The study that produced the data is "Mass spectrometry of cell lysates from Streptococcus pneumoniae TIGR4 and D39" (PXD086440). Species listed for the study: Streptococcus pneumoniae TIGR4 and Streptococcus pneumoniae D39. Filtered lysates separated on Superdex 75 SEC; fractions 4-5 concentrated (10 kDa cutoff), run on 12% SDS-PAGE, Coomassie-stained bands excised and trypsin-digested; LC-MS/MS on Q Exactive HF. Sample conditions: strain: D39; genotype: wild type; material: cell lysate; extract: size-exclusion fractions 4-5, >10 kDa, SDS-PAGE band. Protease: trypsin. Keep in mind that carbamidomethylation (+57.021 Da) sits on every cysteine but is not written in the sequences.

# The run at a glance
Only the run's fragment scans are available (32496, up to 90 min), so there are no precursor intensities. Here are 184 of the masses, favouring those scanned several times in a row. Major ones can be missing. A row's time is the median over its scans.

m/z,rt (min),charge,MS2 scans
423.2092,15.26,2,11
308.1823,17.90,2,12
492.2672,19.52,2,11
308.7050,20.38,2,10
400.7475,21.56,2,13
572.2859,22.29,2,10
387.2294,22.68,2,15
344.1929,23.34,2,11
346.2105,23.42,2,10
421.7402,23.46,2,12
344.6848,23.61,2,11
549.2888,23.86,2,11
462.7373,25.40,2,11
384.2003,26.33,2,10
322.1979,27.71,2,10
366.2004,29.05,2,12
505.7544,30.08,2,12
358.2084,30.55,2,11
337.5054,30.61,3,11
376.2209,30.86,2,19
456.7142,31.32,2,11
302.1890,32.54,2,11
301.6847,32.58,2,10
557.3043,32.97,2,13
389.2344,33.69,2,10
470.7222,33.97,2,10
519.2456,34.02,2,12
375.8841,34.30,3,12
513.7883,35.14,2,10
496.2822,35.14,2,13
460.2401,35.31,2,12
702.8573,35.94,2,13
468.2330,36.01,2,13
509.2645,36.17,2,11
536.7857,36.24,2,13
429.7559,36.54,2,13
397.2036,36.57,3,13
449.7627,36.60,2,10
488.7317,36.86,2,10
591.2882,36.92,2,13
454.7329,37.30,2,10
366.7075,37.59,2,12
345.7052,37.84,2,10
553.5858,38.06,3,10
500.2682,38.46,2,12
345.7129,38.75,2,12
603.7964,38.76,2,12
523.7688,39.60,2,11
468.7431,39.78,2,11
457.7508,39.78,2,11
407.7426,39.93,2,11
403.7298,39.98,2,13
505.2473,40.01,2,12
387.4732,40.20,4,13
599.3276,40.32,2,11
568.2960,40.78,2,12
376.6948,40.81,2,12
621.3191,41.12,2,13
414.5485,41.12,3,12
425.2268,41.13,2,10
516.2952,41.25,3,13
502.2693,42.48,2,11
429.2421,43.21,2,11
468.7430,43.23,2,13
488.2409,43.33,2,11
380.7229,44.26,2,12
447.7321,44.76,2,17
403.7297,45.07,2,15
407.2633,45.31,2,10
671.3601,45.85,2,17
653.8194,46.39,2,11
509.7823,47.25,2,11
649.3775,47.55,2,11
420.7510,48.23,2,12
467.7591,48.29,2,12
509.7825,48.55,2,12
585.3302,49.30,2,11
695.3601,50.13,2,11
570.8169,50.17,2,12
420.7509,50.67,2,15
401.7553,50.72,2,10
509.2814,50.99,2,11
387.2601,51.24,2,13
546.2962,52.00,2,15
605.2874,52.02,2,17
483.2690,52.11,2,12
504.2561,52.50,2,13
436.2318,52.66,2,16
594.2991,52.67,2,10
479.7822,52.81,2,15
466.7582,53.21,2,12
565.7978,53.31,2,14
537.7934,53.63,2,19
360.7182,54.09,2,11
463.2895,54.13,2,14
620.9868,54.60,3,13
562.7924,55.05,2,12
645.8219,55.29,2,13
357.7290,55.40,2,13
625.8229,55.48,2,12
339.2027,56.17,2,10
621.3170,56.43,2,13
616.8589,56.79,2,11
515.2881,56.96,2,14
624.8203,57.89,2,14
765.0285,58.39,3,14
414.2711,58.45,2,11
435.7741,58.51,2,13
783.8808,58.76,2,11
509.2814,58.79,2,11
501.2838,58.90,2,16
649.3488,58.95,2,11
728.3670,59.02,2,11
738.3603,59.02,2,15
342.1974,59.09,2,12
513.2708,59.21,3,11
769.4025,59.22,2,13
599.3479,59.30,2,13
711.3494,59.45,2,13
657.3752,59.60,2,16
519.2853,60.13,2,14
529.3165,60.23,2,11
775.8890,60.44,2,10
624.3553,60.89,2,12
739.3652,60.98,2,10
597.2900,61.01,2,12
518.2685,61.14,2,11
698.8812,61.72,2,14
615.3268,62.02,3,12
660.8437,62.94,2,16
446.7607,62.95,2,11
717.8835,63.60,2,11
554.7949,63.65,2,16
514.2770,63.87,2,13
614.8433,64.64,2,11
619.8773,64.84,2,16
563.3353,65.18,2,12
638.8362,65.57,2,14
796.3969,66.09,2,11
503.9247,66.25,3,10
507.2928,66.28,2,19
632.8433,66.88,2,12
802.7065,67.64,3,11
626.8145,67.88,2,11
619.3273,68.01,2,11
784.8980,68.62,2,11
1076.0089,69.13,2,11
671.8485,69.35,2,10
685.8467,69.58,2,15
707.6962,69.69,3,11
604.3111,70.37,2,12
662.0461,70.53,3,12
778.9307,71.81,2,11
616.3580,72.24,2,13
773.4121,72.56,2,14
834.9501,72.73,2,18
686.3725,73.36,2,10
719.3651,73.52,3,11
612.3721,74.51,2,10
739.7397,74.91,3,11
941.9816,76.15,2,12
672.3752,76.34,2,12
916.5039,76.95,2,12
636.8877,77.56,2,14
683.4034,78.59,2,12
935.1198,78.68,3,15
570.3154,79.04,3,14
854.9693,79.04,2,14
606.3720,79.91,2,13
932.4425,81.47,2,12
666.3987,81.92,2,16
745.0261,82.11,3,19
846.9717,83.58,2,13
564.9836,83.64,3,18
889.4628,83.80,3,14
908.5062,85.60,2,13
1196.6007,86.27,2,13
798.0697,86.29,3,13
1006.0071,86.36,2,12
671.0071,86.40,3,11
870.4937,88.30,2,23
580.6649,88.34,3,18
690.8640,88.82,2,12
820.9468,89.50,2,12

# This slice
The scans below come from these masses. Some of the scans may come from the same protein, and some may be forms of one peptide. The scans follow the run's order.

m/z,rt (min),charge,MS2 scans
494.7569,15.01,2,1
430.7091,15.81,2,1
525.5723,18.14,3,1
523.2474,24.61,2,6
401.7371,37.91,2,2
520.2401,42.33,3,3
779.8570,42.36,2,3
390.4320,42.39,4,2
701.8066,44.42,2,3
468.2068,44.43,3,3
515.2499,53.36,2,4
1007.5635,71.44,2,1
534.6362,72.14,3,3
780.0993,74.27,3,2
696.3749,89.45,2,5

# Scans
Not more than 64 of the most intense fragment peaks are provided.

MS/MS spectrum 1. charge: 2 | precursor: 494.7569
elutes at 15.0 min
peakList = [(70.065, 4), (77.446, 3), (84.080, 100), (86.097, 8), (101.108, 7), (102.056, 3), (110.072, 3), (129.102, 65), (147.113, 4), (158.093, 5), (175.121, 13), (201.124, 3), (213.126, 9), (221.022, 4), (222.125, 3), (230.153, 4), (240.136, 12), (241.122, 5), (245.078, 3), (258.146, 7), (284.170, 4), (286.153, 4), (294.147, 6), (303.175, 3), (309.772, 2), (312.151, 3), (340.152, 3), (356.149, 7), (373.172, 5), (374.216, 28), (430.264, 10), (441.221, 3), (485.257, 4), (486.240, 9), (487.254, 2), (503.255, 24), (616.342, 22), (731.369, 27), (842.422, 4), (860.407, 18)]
Potential peptides:
#1 KEDIEAAGR	very strong, 99%
From: Dihydroxy-acid dehydratase (ilvD, Q04I44)
Annotation: imm. K-17 at 84.080 | imm. L/I at 86.097 | a(1) at 101.108 | imm. E at 102.056 | y(1)-17 at 158.093 | y(1) at 175.121 | a(2) at 230.153 | b(2)-18 at 240.136 | b(2)-17 at 241.122 | int(ED) at 245.078 | b(2) at 258.146 | y(3)-17 at 286.153 | y(3) at 303.175 | b(3)-17 at 356.149 | b(3) at 373.172 | y(4) at 374.216 | precursor-17^2 at 486.240 | y(5) at 503.255 | y(6) at 616.342 | y(7) at 731.369 | y(8) at 860.407

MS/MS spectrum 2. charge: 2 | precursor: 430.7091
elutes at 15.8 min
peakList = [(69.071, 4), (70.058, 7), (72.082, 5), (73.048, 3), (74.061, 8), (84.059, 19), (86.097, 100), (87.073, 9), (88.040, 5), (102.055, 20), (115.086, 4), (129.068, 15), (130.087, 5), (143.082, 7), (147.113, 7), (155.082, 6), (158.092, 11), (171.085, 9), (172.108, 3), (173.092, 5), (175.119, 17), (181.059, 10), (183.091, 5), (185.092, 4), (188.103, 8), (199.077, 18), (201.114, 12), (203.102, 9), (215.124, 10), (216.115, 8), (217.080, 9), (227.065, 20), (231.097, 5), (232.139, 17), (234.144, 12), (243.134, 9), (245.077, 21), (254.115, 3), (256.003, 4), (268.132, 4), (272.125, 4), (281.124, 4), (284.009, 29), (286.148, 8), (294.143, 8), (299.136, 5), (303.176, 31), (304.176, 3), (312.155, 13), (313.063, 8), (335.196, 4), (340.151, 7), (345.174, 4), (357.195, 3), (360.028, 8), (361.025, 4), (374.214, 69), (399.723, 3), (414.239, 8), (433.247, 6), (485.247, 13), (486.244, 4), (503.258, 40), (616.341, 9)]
Relative to scan 1, this peptide measures about 128.10 Da lighter. Recurring here: that scan's y(1), y(3), y(4), y(5) and y(6). Moved by the same mass: that scan's b(3) to 245.077 (b(2) here).
Potential peptides:
#1 EDIEAAGR	very strong, 99%
From: Dihydroxy-acid dehydratase (ilvD, Q04I44)
Annotation: imm. L/I at 86.097 | imm. D at 88.040 | a(1) at 102.055 | int(AA-28) at 115.086 | int(AA) at 143.082 | y(1)-17 at 158.092 | y(1) at 175.119 | a(2) at 217.080 | b(2)-18 at 227.065 | y(2) at 232.139 | int(IE) at 243.134 | b(2) at 245.077 | int(EAA-18) at 254.115 | int(EAA) at 272.125 | y(3)-17 at 286.148 | y(3) at 303.176 | b(3)-18 at 340.151 | y(4) at 374.214 | y(5)-18 at 485.247 | y(5) at 503.258 | y(6) at 616.341

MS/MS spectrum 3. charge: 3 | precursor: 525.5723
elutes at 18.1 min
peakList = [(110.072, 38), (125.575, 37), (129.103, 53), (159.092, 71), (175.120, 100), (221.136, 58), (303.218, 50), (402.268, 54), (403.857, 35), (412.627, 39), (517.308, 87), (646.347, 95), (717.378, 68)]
Potential peptides:
#1 WNHGDM[Oxidation]TAEDVKR	strong, 90%
From: Dihydroxy-acid dehydratase (ilvD, Q04I44)
Annotation: imm. H at 110.072 | imm. W at 159.092 | y(1) at 175.120 | y(2) at 303.218 | y(4) at 517.308 | y(5) at 646.347 | y(6) at 717.378

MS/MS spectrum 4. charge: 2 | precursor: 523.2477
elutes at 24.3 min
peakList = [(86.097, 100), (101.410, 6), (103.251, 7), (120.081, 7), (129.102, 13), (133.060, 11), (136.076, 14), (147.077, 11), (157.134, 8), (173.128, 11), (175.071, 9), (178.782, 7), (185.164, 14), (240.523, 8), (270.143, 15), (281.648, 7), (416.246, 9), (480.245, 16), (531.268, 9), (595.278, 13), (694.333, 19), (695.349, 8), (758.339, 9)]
Potential peptides:
#1 SSIYDSM[Oxidation]VK	very strong, 99%
From: Dihydroxy-acid dehydratase (ilvD, Q04I44)
Annotation: imm. L/I at 86.097 | y(1)-18 at 129.102 | imm. Y at 136.076 | a(2) at 147.077 | b(2) at 175.071 | b(3)-18 at 270.143 | y(4) at 480.245 | y(5) at 595.278 | y(6) at 758.339

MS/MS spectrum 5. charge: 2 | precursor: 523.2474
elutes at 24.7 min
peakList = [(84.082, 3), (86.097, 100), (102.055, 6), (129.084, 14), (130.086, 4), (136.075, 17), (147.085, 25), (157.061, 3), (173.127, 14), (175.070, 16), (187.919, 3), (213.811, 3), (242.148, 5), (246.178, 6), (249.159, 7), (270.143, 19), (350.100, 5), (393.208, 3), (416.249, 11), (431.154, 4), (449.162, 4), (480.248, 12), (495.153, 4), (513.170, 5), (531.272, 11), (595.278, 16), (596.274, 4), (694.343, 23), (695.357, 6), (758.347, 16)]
Same precursor as scan 4 and at about the same time. The peaks in common include scan 4's b(2), y(4), y(5) and y(6).
Potential peptides:
#1 SSIYDSM[Oxidation]VK	very strong, 99%
From: Dihydroxy-acid dehydratase (ilvD, Q04I44)
Annotation: imm. K-17 at 84.082 | imm. L/I at 86.097 | y(1)-17 at 130.086 | imm. Y at 136.075 | b(2)-18 at 157.061 | b(2) at 175.070 | y(2) at 246.178 | b(3)-18 at 270.143 | int(DSM[Oxidation]) at 350.100 | y(4)-64 at 416.249 | y(4) at 480.248 | y(5)-64 at 531.272 | y(5) at 595.278 | y(6)-64 at 694.343 | y(6) at 758.347

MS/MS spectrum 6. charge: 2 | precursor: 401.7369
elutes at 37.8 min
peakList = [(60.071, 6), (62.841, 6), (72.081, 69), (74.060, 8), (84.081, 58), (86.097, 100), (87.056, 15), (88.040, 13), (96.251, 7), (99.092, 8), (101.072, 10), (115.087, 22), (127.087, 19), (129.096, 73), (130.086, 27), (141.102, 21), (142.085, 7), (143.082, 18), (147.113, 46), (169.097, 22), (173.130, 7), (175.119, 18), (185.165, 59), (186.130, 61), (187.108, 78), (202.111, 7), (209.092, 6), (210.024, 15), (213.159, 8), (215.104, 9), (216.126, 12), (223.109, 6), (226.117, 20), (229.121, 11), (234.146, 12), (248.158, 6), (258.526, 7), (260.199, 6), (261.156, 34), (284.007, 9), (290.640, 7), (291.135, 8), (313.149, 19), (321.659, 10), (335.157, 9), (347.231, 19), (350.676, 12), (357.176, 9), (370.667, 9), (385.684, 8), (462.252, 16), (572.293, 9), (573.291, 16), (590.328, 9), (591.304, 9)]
Potential peptides:
#1 LVQDLSK	strong, 95%
From: Nucleotide-binding protein SPD_1396 (SPD_1396, Q04JI2)
Annotation: imm. V at 72.081 | imm. K-17 at 84.081 | imm. L/I at 86.097 | imm. D at 88.040 | imm. Q at 101.072 | y(1)-17 at 130.086 | y(1) at 147.113 | a(2) at 185.165 | b(2) at 213.159 | y(2) at 234.146 | y(3) at 347.231 | int(QDL) at 357.176 | y(4) at 462.252 | y(5)-18 at 572.293 | y(5)-17 at 573.291

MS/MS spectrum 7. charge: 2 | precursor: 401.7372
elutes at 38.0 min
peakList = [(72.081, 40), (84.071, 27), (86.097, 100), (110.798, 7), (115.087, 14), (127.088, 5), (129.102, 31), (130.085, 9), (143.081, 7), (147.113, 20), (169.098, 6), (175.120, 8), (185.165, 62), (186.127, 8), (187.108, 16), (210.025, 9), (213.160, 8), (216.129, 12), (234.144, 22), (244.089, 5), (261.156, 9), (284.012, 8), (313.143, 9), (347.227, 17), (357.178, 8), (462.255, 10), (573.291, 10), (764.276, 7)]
Same precursor as scan 6 and at about the same time. Shared peaks include scan 6's b(2), y(1), y(2), y(3) and y(4).
Potential peptides:
#1 LVQDLSK	very strong, 99%
From: Nucleotide-binding protein SPD_1396 (SPD_1396, Q04JI2)
Annotation: imm. V at 72.081 | imm. L/I at 86.097 | y(1)-18 at 129.102 | y(1)-17 at 130.085 | y(1) at 147.113 | a(2) at 185.165 | b(2) at 213.160 | y(2) at 234.144 | y(3) at 347.227 | int(QDL) at 357.178 | y(4) at 462.255 | y(5)-17 at 573.291

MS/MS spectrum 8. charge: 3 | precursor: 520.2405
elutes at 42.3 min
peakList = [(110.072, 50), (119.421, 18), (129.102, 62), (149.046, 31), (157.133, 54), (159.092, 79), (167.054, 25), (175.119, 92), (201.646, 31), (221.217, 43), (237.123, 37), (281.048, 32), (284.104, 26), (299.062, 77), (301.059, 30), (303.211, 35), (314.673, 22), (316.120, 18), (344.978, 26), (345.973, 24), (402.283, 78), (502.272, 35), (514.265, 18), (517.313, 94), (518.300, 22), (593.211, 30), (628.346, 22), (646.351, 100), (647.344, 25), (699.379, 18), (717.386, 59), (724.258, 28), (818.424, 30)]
Against scan 3, this peptide measures about 16.00 Da lighter. Shared peaks include that scan's y(1), y(2), y(4), y(5) and y(6).
Potential peptides:
#1 WNHGDMTAEDVKR	very strong, 99%
From: Dihydroxy-acid dehydratase (ilvD, Q04I44)
Annotation: imm. H at 110.072 | imm. W at 159.092 | y(1) at 175.119 | y(3)^2 at 201.646 | b(2)-17 at 284.104 | y(2) at 303.211 | y(5)-18^2 at 314.673 | y(3) at 402.283 | y(4) at 517.313 | b(5)-17 at 593.211 | y(5)-18 at 628.346 | y(5) at 646.351 | y(6)-18 at 699.379 | y(6) at 717.386 | b(6)-17 at 724.258 | y(7) at 818.424

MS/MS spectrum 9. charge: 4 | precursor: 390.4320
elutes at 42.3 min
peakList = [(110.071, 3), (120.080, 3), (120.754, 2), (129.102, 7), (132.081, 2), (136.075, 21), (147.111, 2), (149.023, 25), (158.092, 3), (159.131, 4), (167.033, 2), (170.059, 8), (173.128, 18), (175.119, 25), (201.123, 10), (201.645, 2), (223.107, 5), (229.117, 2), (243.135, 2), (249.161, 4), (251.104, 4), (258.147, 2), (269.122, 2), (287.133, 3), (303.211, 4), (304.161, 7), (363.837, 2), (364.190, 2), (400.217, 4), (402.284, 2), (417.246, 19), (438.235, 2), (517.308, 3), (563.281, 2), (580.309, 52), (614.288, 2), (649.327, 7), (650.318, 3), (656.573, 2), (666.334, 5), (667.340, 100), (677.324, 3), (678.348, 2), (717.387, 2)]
The same neutral mass as scan 8, at another charge and at about the same time. The peaks in common include scan 8's y(1), y(2), y(3), y(3)^2, y(4) and y(6).
Potential peptides:
#1 WNHGDMTAEDVKR	strong, 90%
From: Dihydroxy-acid dehydratase (ilvD, Q04I44)
Annotation: imm. H at 110.071 | y(1)-17 at 158.092 | y(1) at 175.119 | y(3)^2 at 201.645 | y(2) at 303.211 | y(3) at 402.284 | y(4) at 517.308 | y(6) at 717.387

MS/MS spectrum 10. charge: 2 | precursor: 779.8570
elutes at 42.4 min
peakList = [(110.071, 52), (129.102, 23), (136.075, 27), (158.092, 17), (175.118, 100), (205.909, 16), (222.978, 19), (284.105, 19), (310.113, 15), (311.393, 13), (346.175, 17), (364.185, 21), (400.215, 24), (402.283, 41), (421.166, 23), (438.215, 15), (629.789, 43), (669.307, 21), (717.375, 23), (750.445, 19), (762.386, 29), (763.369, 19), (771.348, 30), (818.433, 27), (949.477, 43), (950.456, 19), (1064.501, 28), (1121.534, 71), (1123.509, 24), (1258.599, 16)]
Same neutral mass as scan 8, at another charge and at about the same time. Recurring here: scan 8's y(1), y(3) and y(7).
Potential peptides:
#1 WNHGDMTAEDVKR	very strong, 99%
From: Dihydroxy-acid dehydratase (ilvD, Q04I44)
Annotation: imm. H at 110.071 | y(1)-17 at 158.092 | y(1) at 175.118 | b(2)-17 at 284.105 | int(HGD) at 310.113 | y(3) at 402.283 | b(3)-17 at 421.166 | y(11)^2 at 629.789 | precursor-17^2 at 771.348 | y(7) at 818.433 | y(8) at 949.477 | y(9) at 1064.501 | y(10) at 1121.534 | y(11) at 1258.599

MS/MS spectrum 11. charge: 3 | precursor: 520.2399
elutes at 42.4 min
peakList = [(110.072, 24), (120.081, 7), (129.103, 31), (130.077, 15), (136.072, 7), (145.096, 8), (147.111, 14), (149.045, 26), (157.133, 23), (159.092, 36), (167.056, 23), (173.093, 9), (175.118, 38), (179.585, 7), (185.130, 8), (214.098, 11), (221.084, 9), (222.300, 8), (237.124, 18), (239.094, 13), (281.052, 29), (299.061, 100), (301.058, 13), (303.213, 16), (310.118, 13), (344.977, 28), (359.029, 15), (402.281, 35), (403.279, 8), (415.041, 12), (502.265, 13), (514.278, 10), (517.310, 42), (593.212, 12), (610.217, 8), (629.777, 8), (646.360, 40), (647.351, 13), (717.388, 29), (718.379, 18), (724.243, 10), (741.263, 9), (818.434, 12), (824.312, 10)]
The same neutral mass as scan 9, at another charge and at about the same time. Shared peaks include scan 9's y(1), y(2), y(3), y(4) and y(6).
Potential peptides:
#1 WNHGDMTAEDVKR	very strong, 99%
From: Dihydroxy-acid dehydratase (ilvD, Q04I44)
Annotation: imm. H at 110.072 | imm. W at 159.092 | y(1) at 175.118 | y(2) at 303.213 | y(3) at 402.281 | y(4) at 517.310 | b(5)-17 at 593.212 | y(6) at 717.388 | b(6)-17 at 724.243 | y(7) at 818.434 | b(7)-18 at 824.312

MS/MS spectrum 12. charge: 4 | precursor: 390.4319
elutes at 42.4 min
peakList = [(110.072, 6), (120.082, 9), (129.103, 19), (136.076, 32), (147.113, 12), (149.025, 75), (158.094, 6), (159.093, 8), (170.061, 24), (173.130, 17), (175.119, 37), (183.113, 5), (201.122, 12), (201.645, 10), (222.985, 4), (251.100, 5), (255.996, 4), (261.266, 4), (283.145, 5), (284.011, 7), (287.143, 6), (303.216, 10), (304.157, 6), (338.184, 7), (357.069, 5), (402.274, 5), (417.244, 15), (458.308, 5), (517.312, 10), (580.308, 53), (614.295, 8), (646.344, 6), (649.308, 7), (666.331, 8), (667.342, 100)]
Same precursor as scan 9 and at about the same time. The peaks in common include that scan's y(1), y(2), y(3), y(3)^2 and y(4).
Potential peptides:
#1 WNHGDMTAEDVKR	strong, 90%
From: Dihydroxy-acid dehydratase (ilvD, Q04I44)
Annotation: imm. H at 110.072 | y(1)-17 at 158.094 | imm. W at 159.093 | y(1) at 175.119 | y(3)^2 at 201.645 | y(2) at 303.216 | y(3) at 402.274 | y(4) at 517.312 | y(5) at 646.344

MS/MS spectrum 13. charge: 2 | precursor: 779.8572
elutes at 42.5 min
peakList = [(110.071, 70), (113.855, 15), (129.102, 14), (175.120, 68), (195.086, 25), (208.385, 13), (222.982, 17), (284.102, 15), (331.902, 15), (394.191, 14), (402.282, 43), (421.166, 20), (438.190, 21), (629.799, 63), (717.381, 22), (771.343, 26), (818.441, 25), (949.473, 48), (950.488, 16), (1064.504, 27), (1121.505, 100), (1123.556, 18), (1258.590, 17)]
Same neutral mass as scan 8, at another charge and at about the same time. Shared peaks include that scan's y(1), y(3), y(6) and y(7).
Potential peptides:
#1 WNHGDMTAEDVKR	very strong, 99%
From: Dihydroxy-acid dehydratase (ilvD, Q04I44)
Annotation: imm. H at 110.071 | y(1) at 175.120 | int(HG) at 195.086 | b(2)-17 at 284.102 | y(3) at 402.282 | b(3)-17 at 421.166 | b(3) at 438.190 | y(11)^2 at 629.799 | y(6) at 717.381 | precursor-17^2 at 771.343 | y(7) at 818.441 | y(8) at 949.473 | y(9) at 1064.504 | y(11) at 1258.590

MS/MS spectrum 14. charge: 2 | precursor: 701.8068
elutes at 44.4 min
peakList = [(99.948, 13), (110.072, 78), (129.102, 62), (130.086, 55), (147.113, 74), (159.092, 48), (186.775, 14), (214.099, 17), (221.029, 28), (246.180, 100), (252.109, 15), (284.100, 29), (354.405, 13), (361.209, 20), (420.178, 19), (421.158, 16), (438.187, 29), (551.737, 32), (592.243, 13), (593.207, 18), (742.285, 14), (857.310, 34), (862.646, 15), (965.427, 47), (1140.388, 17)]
Relative to scan 11, this peptide measures about 156.10 Da lighter. Shifted by that mass: scan 11's y(2) to 147.113 (y(1) here), y(3) to 246.180 (y(2) here), y(4) to 361.209 (y(3) here).
Potential peptides:
#1 WNHGDMTAEDVK	strong, 90%
From: Dihydroxy-acid dehydratase (ilvD, Q04I44)
Annotation: imm. H at 110.072 | y(1)-18 at 129.102 | y(1)-17 at 130.086 | y(1) at 147.113 | imm. W at 159.092 | y(2) at 246.180 | int(NH) at 252.109 | b(2)-17 at 284.100 | y(3) at 361.209 | b(3)-18 at 420.178 | b(3)-17 at 421.158 | b(3) at 438.187 | y(10)^2 at 551.737 | b(5)-17 at 593.207 | y(9) at 965.427 | b(10)-17 at 1140.388

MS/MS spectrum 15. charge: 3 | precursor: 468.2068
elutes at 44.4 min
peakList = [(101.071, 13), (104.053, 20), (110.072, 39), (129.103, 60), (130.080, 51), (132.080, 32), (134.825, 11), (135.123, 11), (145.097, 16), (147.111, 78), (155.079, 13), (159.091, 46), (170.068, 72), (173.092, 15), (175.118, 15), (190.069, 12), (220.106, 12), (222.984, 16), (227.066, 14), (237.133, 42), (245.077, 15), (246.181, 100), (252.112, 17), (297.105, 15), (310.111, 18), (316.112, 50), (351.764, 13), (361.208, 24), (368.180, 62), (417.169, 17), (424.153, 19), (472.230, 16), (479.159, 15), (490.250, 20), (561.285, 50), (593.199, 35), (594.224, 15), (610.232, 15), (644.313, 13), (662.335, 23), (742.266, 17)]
The same neutral mass as scan 14, in a different charge state and at about the same time. Shared peaks include scan 14's y(1), y(2) and y(3).
Potential peptides:
#1 WNHGDMTAEDVK	very strong, 99%
From: Dihydroxy-acid dehydratase (ilvD, Q04I44)
Annotation: imm. M at 104.053 | imm. H at 110.072 | y(1)-18 at 129.103 | int(TA-28) at 145.097 | y(1) at 147.111 | int(TA-18) at 155.079 | imm. W at 159.091 | int(TA) at 173.092 | int(ED-18) at 227.066 | int(ED) at 245.077 | y(2) at 246.181 | b(5)-17^2 at 297.105 | int(HGD) at 310.111 | int(AED) at 316.112 | y(3) at 361.208 | y(4) at 490.250 | y(5) at 561.285 | b(5)-17 at 593.199 | b(5) at 610.232 | y(6)-18 at 644.313 | y(6) at 662.335

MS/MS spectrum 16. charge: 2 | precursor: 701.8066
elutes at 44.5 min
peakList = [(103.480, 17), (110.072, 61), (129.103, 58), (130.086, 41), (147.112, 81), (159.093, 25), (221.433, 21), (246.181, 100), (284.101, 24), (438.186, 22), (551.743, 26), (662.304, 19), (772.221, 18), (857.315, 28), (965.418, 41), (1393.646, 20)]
The same precursor as scan 14 and at about the same time. Shared peaks include that scan's b(3), y(1), y(2), y(9) and y(10)^2.
Potential peptides:
#1 WNHGDMTAEDVK	strong, 90%
From: Dihydroxy-acid dehydratase (ilvD, Q04I44)
Annotation: imm. H at 110.072 | y(1)-18 at 129.103 | y(1)-17 at 130.086 | y(1) at 147.112 | imm. W at 159.093 | y(2) at 246.181 | b(2)-17 at 284.101 | b(3) at 438.186 | y(10)^2 at 551.743 | y(9) at 965.418

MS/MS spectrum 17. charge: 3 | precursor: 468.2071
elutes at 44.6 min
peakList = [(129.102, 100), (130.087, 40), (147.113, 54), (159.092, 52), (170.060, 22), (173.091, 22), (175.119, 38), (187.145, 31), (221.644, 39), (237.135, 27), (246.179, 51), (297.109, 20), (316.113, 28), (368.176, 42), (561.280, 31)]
The same precursor as scan 15 and at about the same time. Shared peaks include that scan's y(1), y(2) and y(5).
Potential peptides:
#1 WNHGDMTAEDVK	strong, 90%
From: Dihydroxy-acid dehydratase (ilvD, Q04I44)
Annotation: y(1)-18 at 129.102 | y(1)-17 at 130.087 | y(1) at 147.113 | imm. W at 159.092 | int(TA) at 173.091 | y(2) at 246.179 | b(5)-17^2 at 297.109 | int(AED) at 316.113 | y(5) at 561.280

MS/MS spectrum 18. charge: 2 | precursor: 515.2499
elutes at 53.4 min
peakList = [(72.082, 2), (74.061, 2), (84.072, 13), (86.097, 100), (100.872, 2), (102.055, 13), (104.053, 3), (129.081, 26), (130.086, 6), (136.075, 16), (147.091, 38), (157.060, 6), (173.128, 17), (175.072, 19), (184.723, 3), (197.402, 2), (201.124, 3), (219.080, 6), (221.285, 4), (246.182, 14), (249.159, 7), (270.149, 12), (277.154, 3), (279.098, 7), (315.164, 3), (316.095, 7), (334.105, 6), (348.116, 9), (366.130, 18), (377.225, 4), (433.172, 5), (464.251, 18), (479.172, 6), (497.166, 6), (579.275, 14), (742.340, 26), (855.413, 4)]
Compared with scan 5, this peptide measures about 15.99 Da lighter. The peaks in common include scan 5's b(2) and y(2). Moved by the same mass: that scan's y(4) to 464.251, y(5) to 579.275, y(6) to 742.340.
Potential peptides:
#1 SSIYDSMVK	very strong, 99%
From: Dihydroxy-acid dehydratase (ilvD, Q04I44)
Annotation: imm. V at 72.082 | imm. L/I at 86.097 | imm. M at 104.053 | y(1)-17 at 130.086 | imm. Y at 136.075 | b(2)-18 at 157.060 | int(SI-28) at 173.128 | b(2) at 175.072 | int(SI) at 201.124 | int(SM) at 219.080 | y(2) at 246.182 | int(IY-28) at 249.159 | b(3)-18 at 270.149 | int(IY) at 277.154 | int(YD) at 279.098 | int(DSM-18) at 316.095 | int(DSM) at 334.105 | int(YDS-18) at 348.116 | int(YDS) at 366.130 | y(3) at 377.225 | int(DSMV) at 433.172 | y(4) at 464.251 | int(YDSM) at 497.166 | y(5) at 579.275 | y(6) at 742.340 | y(7) at 855.413

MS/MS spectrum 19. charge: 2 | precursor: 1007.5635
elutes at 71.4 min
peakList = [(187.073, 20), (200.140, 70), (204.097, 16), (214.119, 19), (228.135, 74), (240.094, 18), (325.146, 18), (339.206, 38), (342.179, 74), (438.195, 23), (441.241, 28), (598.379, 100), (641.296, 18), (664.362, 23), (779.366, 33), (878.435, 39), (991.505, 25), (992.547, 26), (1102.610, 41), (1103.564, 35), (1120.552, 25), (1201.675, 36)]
Potential peptides:
#1 NINVTTGLVSTNTTPQLLK	strong, 90%
From: Alcohol dehydrogenase, zinc-containing (SPD_1865, A0A0H2ZRI0)
Annotation: a(2) at 200.140 | int(NV) at 214.119 | b(2) at 228.135 | b(3)-17 at 325.146 | b(3) at 342.179 | b(4) at 441.241 | y(10) at 1102.610 | y(11) at 1201.675

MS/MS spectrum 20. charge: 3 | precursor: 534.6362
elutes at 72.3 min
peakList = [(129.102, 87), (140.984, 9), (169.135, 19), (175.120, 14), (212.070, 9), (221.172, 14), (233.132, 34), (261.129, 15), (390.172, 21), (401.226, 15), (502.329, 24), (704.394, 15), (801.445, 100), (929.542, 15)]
Potential peptides:
#1 M[Oxidation]LELGLKPSDILTR	very strong, 99%
From: Dihydroxy-acid dehydratase (ilvD, Q04I44)
Annotation: y(1) at 175.120 | a(2) at 233.132 | b(2) at 261.129 | b(3) at 390.172 | b(7)^2 at 401.226 | y(4) at 502.329 | y(6) at 704.394 | b(7) at 801.445 | y(8) at 929.542

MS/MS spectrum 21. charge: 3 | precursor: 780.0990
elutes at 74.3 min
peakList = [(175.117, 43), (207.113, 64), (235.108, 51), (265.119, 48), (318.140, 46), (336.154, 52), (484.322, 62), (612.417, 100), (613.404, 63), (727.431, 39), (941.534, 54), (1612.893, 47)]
Potential peptides:
#1 AYTYVKPGLASFVDVDKPVIR	strong, 90%
From: Alcohol dehydrogenase, zinc-containing (SPD_1865, A0A0H2ZRI0)
Annotation: y(1) at 175.117 | a(2) at 207.113 | b(2) at 235.108 | int(YT) at 265.119 | b(3)-18 at 318.140 | b(3) at 336.154 | y(4) at 484.322 | y(5) at 612.417 | y(8) at 941.534 | y(15) at 1612.893

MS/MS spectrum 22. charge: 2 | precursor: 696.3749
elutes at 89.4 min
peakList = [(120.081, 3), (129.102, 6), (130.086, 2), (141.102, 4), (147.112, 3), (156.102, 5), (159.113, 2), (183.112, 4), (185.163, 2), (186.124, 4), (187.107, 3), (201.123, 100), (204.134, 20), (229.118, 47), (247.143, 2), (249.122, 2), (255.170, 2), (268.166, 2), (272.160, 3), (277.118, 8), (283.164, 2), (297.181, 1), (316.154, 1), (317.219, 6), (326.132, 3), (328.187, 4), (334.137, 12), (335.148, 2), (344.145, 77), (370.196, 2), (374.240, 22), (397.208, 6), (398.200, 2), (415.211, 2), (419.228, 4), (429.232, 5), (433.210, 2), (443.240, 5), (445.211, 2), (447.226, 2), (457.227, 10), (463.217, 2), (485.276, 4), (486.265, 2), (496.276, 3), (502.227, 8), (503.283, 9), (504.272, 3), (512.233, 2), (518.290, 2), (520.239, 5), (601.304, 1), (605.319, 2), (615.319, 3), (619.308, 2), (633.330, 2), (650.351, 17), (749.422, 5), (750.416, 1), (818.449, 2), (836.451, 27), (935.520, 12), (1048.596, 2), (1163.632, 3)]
Potential peptides:
#1 DIDLVSVFEGIGK	very strong, 99%
From: Dihydroxy-acid dehydratase (ilvD, Q04I44)
Annotation: imm. F at 120.081 | y(1)-18 at 129.102 | y(1)-17 at 130.086 | y(1) at 147.112 | y(2)-18 at 186.124 | y(2)-17 at 187.107 | a(2) at 201.123 | y(2) at 204.134 | b(2) at 229.118 | int(VF) at 247.143 | int(FE-28) at 249.122 | int(FE) at 277.118 | a(3) at 316.154 | y(3) at 317.219 | b(3)-18 at 326.132 | int(DLV) at 328.187 | int(FEG) at 334.137 | b(3) at 344.145 | y(4) at 374.240 | a(4) at 429.232 | int(VFEG) at 433.210 | int(FEGI) at 447.226 | b(4) at 457.227 | int(SVFE) at 463.217 | y(5)-18 at 485.276 | y(5) at 503.283 | y(6)-17 at 633.330 | y(6) at 650.351 | y(7) at 749.422 | y(8) at 836.451 | y(9) at 935.520 | y(10) at 1048.596 | y(11) at 1163.632

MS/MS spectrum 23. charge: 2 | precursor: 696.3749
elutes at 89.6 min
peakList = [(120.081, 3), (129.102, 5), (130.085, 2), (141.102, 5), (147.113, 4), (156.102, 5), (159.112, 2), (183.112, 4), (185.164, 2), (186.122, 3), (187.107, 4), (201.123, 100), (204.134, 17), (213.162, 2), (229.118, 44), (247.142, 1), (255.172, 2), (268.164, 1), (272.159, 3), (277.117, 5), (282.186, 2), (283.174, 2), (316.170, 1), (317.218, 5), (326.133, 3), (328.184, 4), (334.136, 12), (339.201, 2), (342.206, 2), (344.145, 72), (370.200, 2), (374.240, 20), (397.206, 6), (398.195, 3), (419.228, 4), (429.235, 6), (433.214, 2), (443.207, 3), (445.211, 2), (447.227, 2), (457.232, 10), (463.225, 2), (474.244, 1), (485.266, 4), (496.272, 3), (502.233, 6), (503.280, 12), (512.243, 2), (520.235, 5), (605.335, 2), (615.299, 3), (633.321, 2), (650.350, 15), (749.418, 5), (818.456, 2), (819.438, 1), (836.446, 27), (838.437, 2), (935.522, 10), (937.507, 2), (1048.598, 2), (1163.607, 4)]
Same precursor as scan 22 and at about the same time. The peaks in common include that scan's y(3), y(4), y(5), y(6), y(7), y(8), y(9) and y(10).
Potential peptides:
#1 DIDLVSVFEGIGK	very strong, 99%
From: Dihydroxy-acid dehydratase (ilvD, Q04I44)
Annotation: imm. F at 120.081 | y(1)-18 at 129.102 | y(1)-17 at 130.085 | y(1) at 147.113 | y(2)-18 at 186.122 | y(2)-17 at 187.107 | a(2) at 201.123 | y(2) at 204.134 | b(2) at 229.118 | int(VF) at 247.142 | int(FE) at 277.117 | y(3) at 317.218 | b(3)-18 at 326.133 | int(DLV) at 328.184 | b(3) at 344.145 | y(4) at 374.240 | a(4) at 429.235 | b(4) at 457.232 | y(5)-18 at 485.266 | y(5) at 503.280 | y(6)-17 at 633.321 | y(6) at 650.350 | y(7) at 749.418 | y(8)-17 at 819.438 | y(8) at 836.446 | y(9) at 935.522 | y(10) at 1048.598

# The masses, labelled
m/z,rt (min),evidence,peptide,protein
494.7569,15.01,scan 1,KEDIEAAGR,ilvD
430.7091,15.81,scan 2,EDIEAAGR,ilvD
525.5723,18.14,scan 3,WNHGDM[Oxidation]TAEDVKR,ilvD
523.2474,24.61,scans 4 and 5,SSIYDSM[Oxidation]VK,ilvD
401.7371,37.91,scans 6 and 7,LVQDLSK,SPD_1396
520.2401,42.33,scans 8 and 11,WNHGDMTAEDVKR,ilvD
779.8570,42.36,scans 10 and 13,WNHGDMTAEDVKR,ilvD
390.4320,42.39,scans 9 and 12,WNHGDMTAEDVKR,ilvD
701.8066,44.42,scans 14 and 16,WNHGDMTAEDVK,ilvD
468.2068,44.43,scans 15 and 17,WNHGDMTAEDVK,ilvD
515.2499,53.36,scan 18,SSIYDSMVK,ilvD
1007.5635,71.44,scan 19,NINVTTGLVSTNTTPQLLK,"Alcohol dehydrogenase, zinc-containing (A0A0H2ZRI0)"
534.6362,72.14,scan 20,M[Oxidation]LELGLKPSDILTR,ilvD
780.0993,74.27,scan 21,AYTYVKPGLASFVDVDKPVIR,"Alcohol dehydrogenase, zinc-containing (A0A0H2ZRI0)"
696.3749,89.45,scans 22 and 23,DIDLVSVFEGIGK,ilvD

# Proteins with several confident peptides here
- Scans 1, 2, 3, 4, 5, 8, 9, 10, 11, 12, 13, 14, 15, 16, 17, 18, 20, 22 and 23: 7 peptides of Dihydroxy-acid dehydratase (ilvD, Q04I44). These scans cover residues 10-18, 160-185, 231-239 and 244-257 of its 567 residues.
- Scans 19 and 21: 2 peptides of Alcohol dehydrogenase, zinc-containing (SPD_1865, A0A0H2ZRI0). These scans cover residues 3-23 and 285-303 of its 352 residues.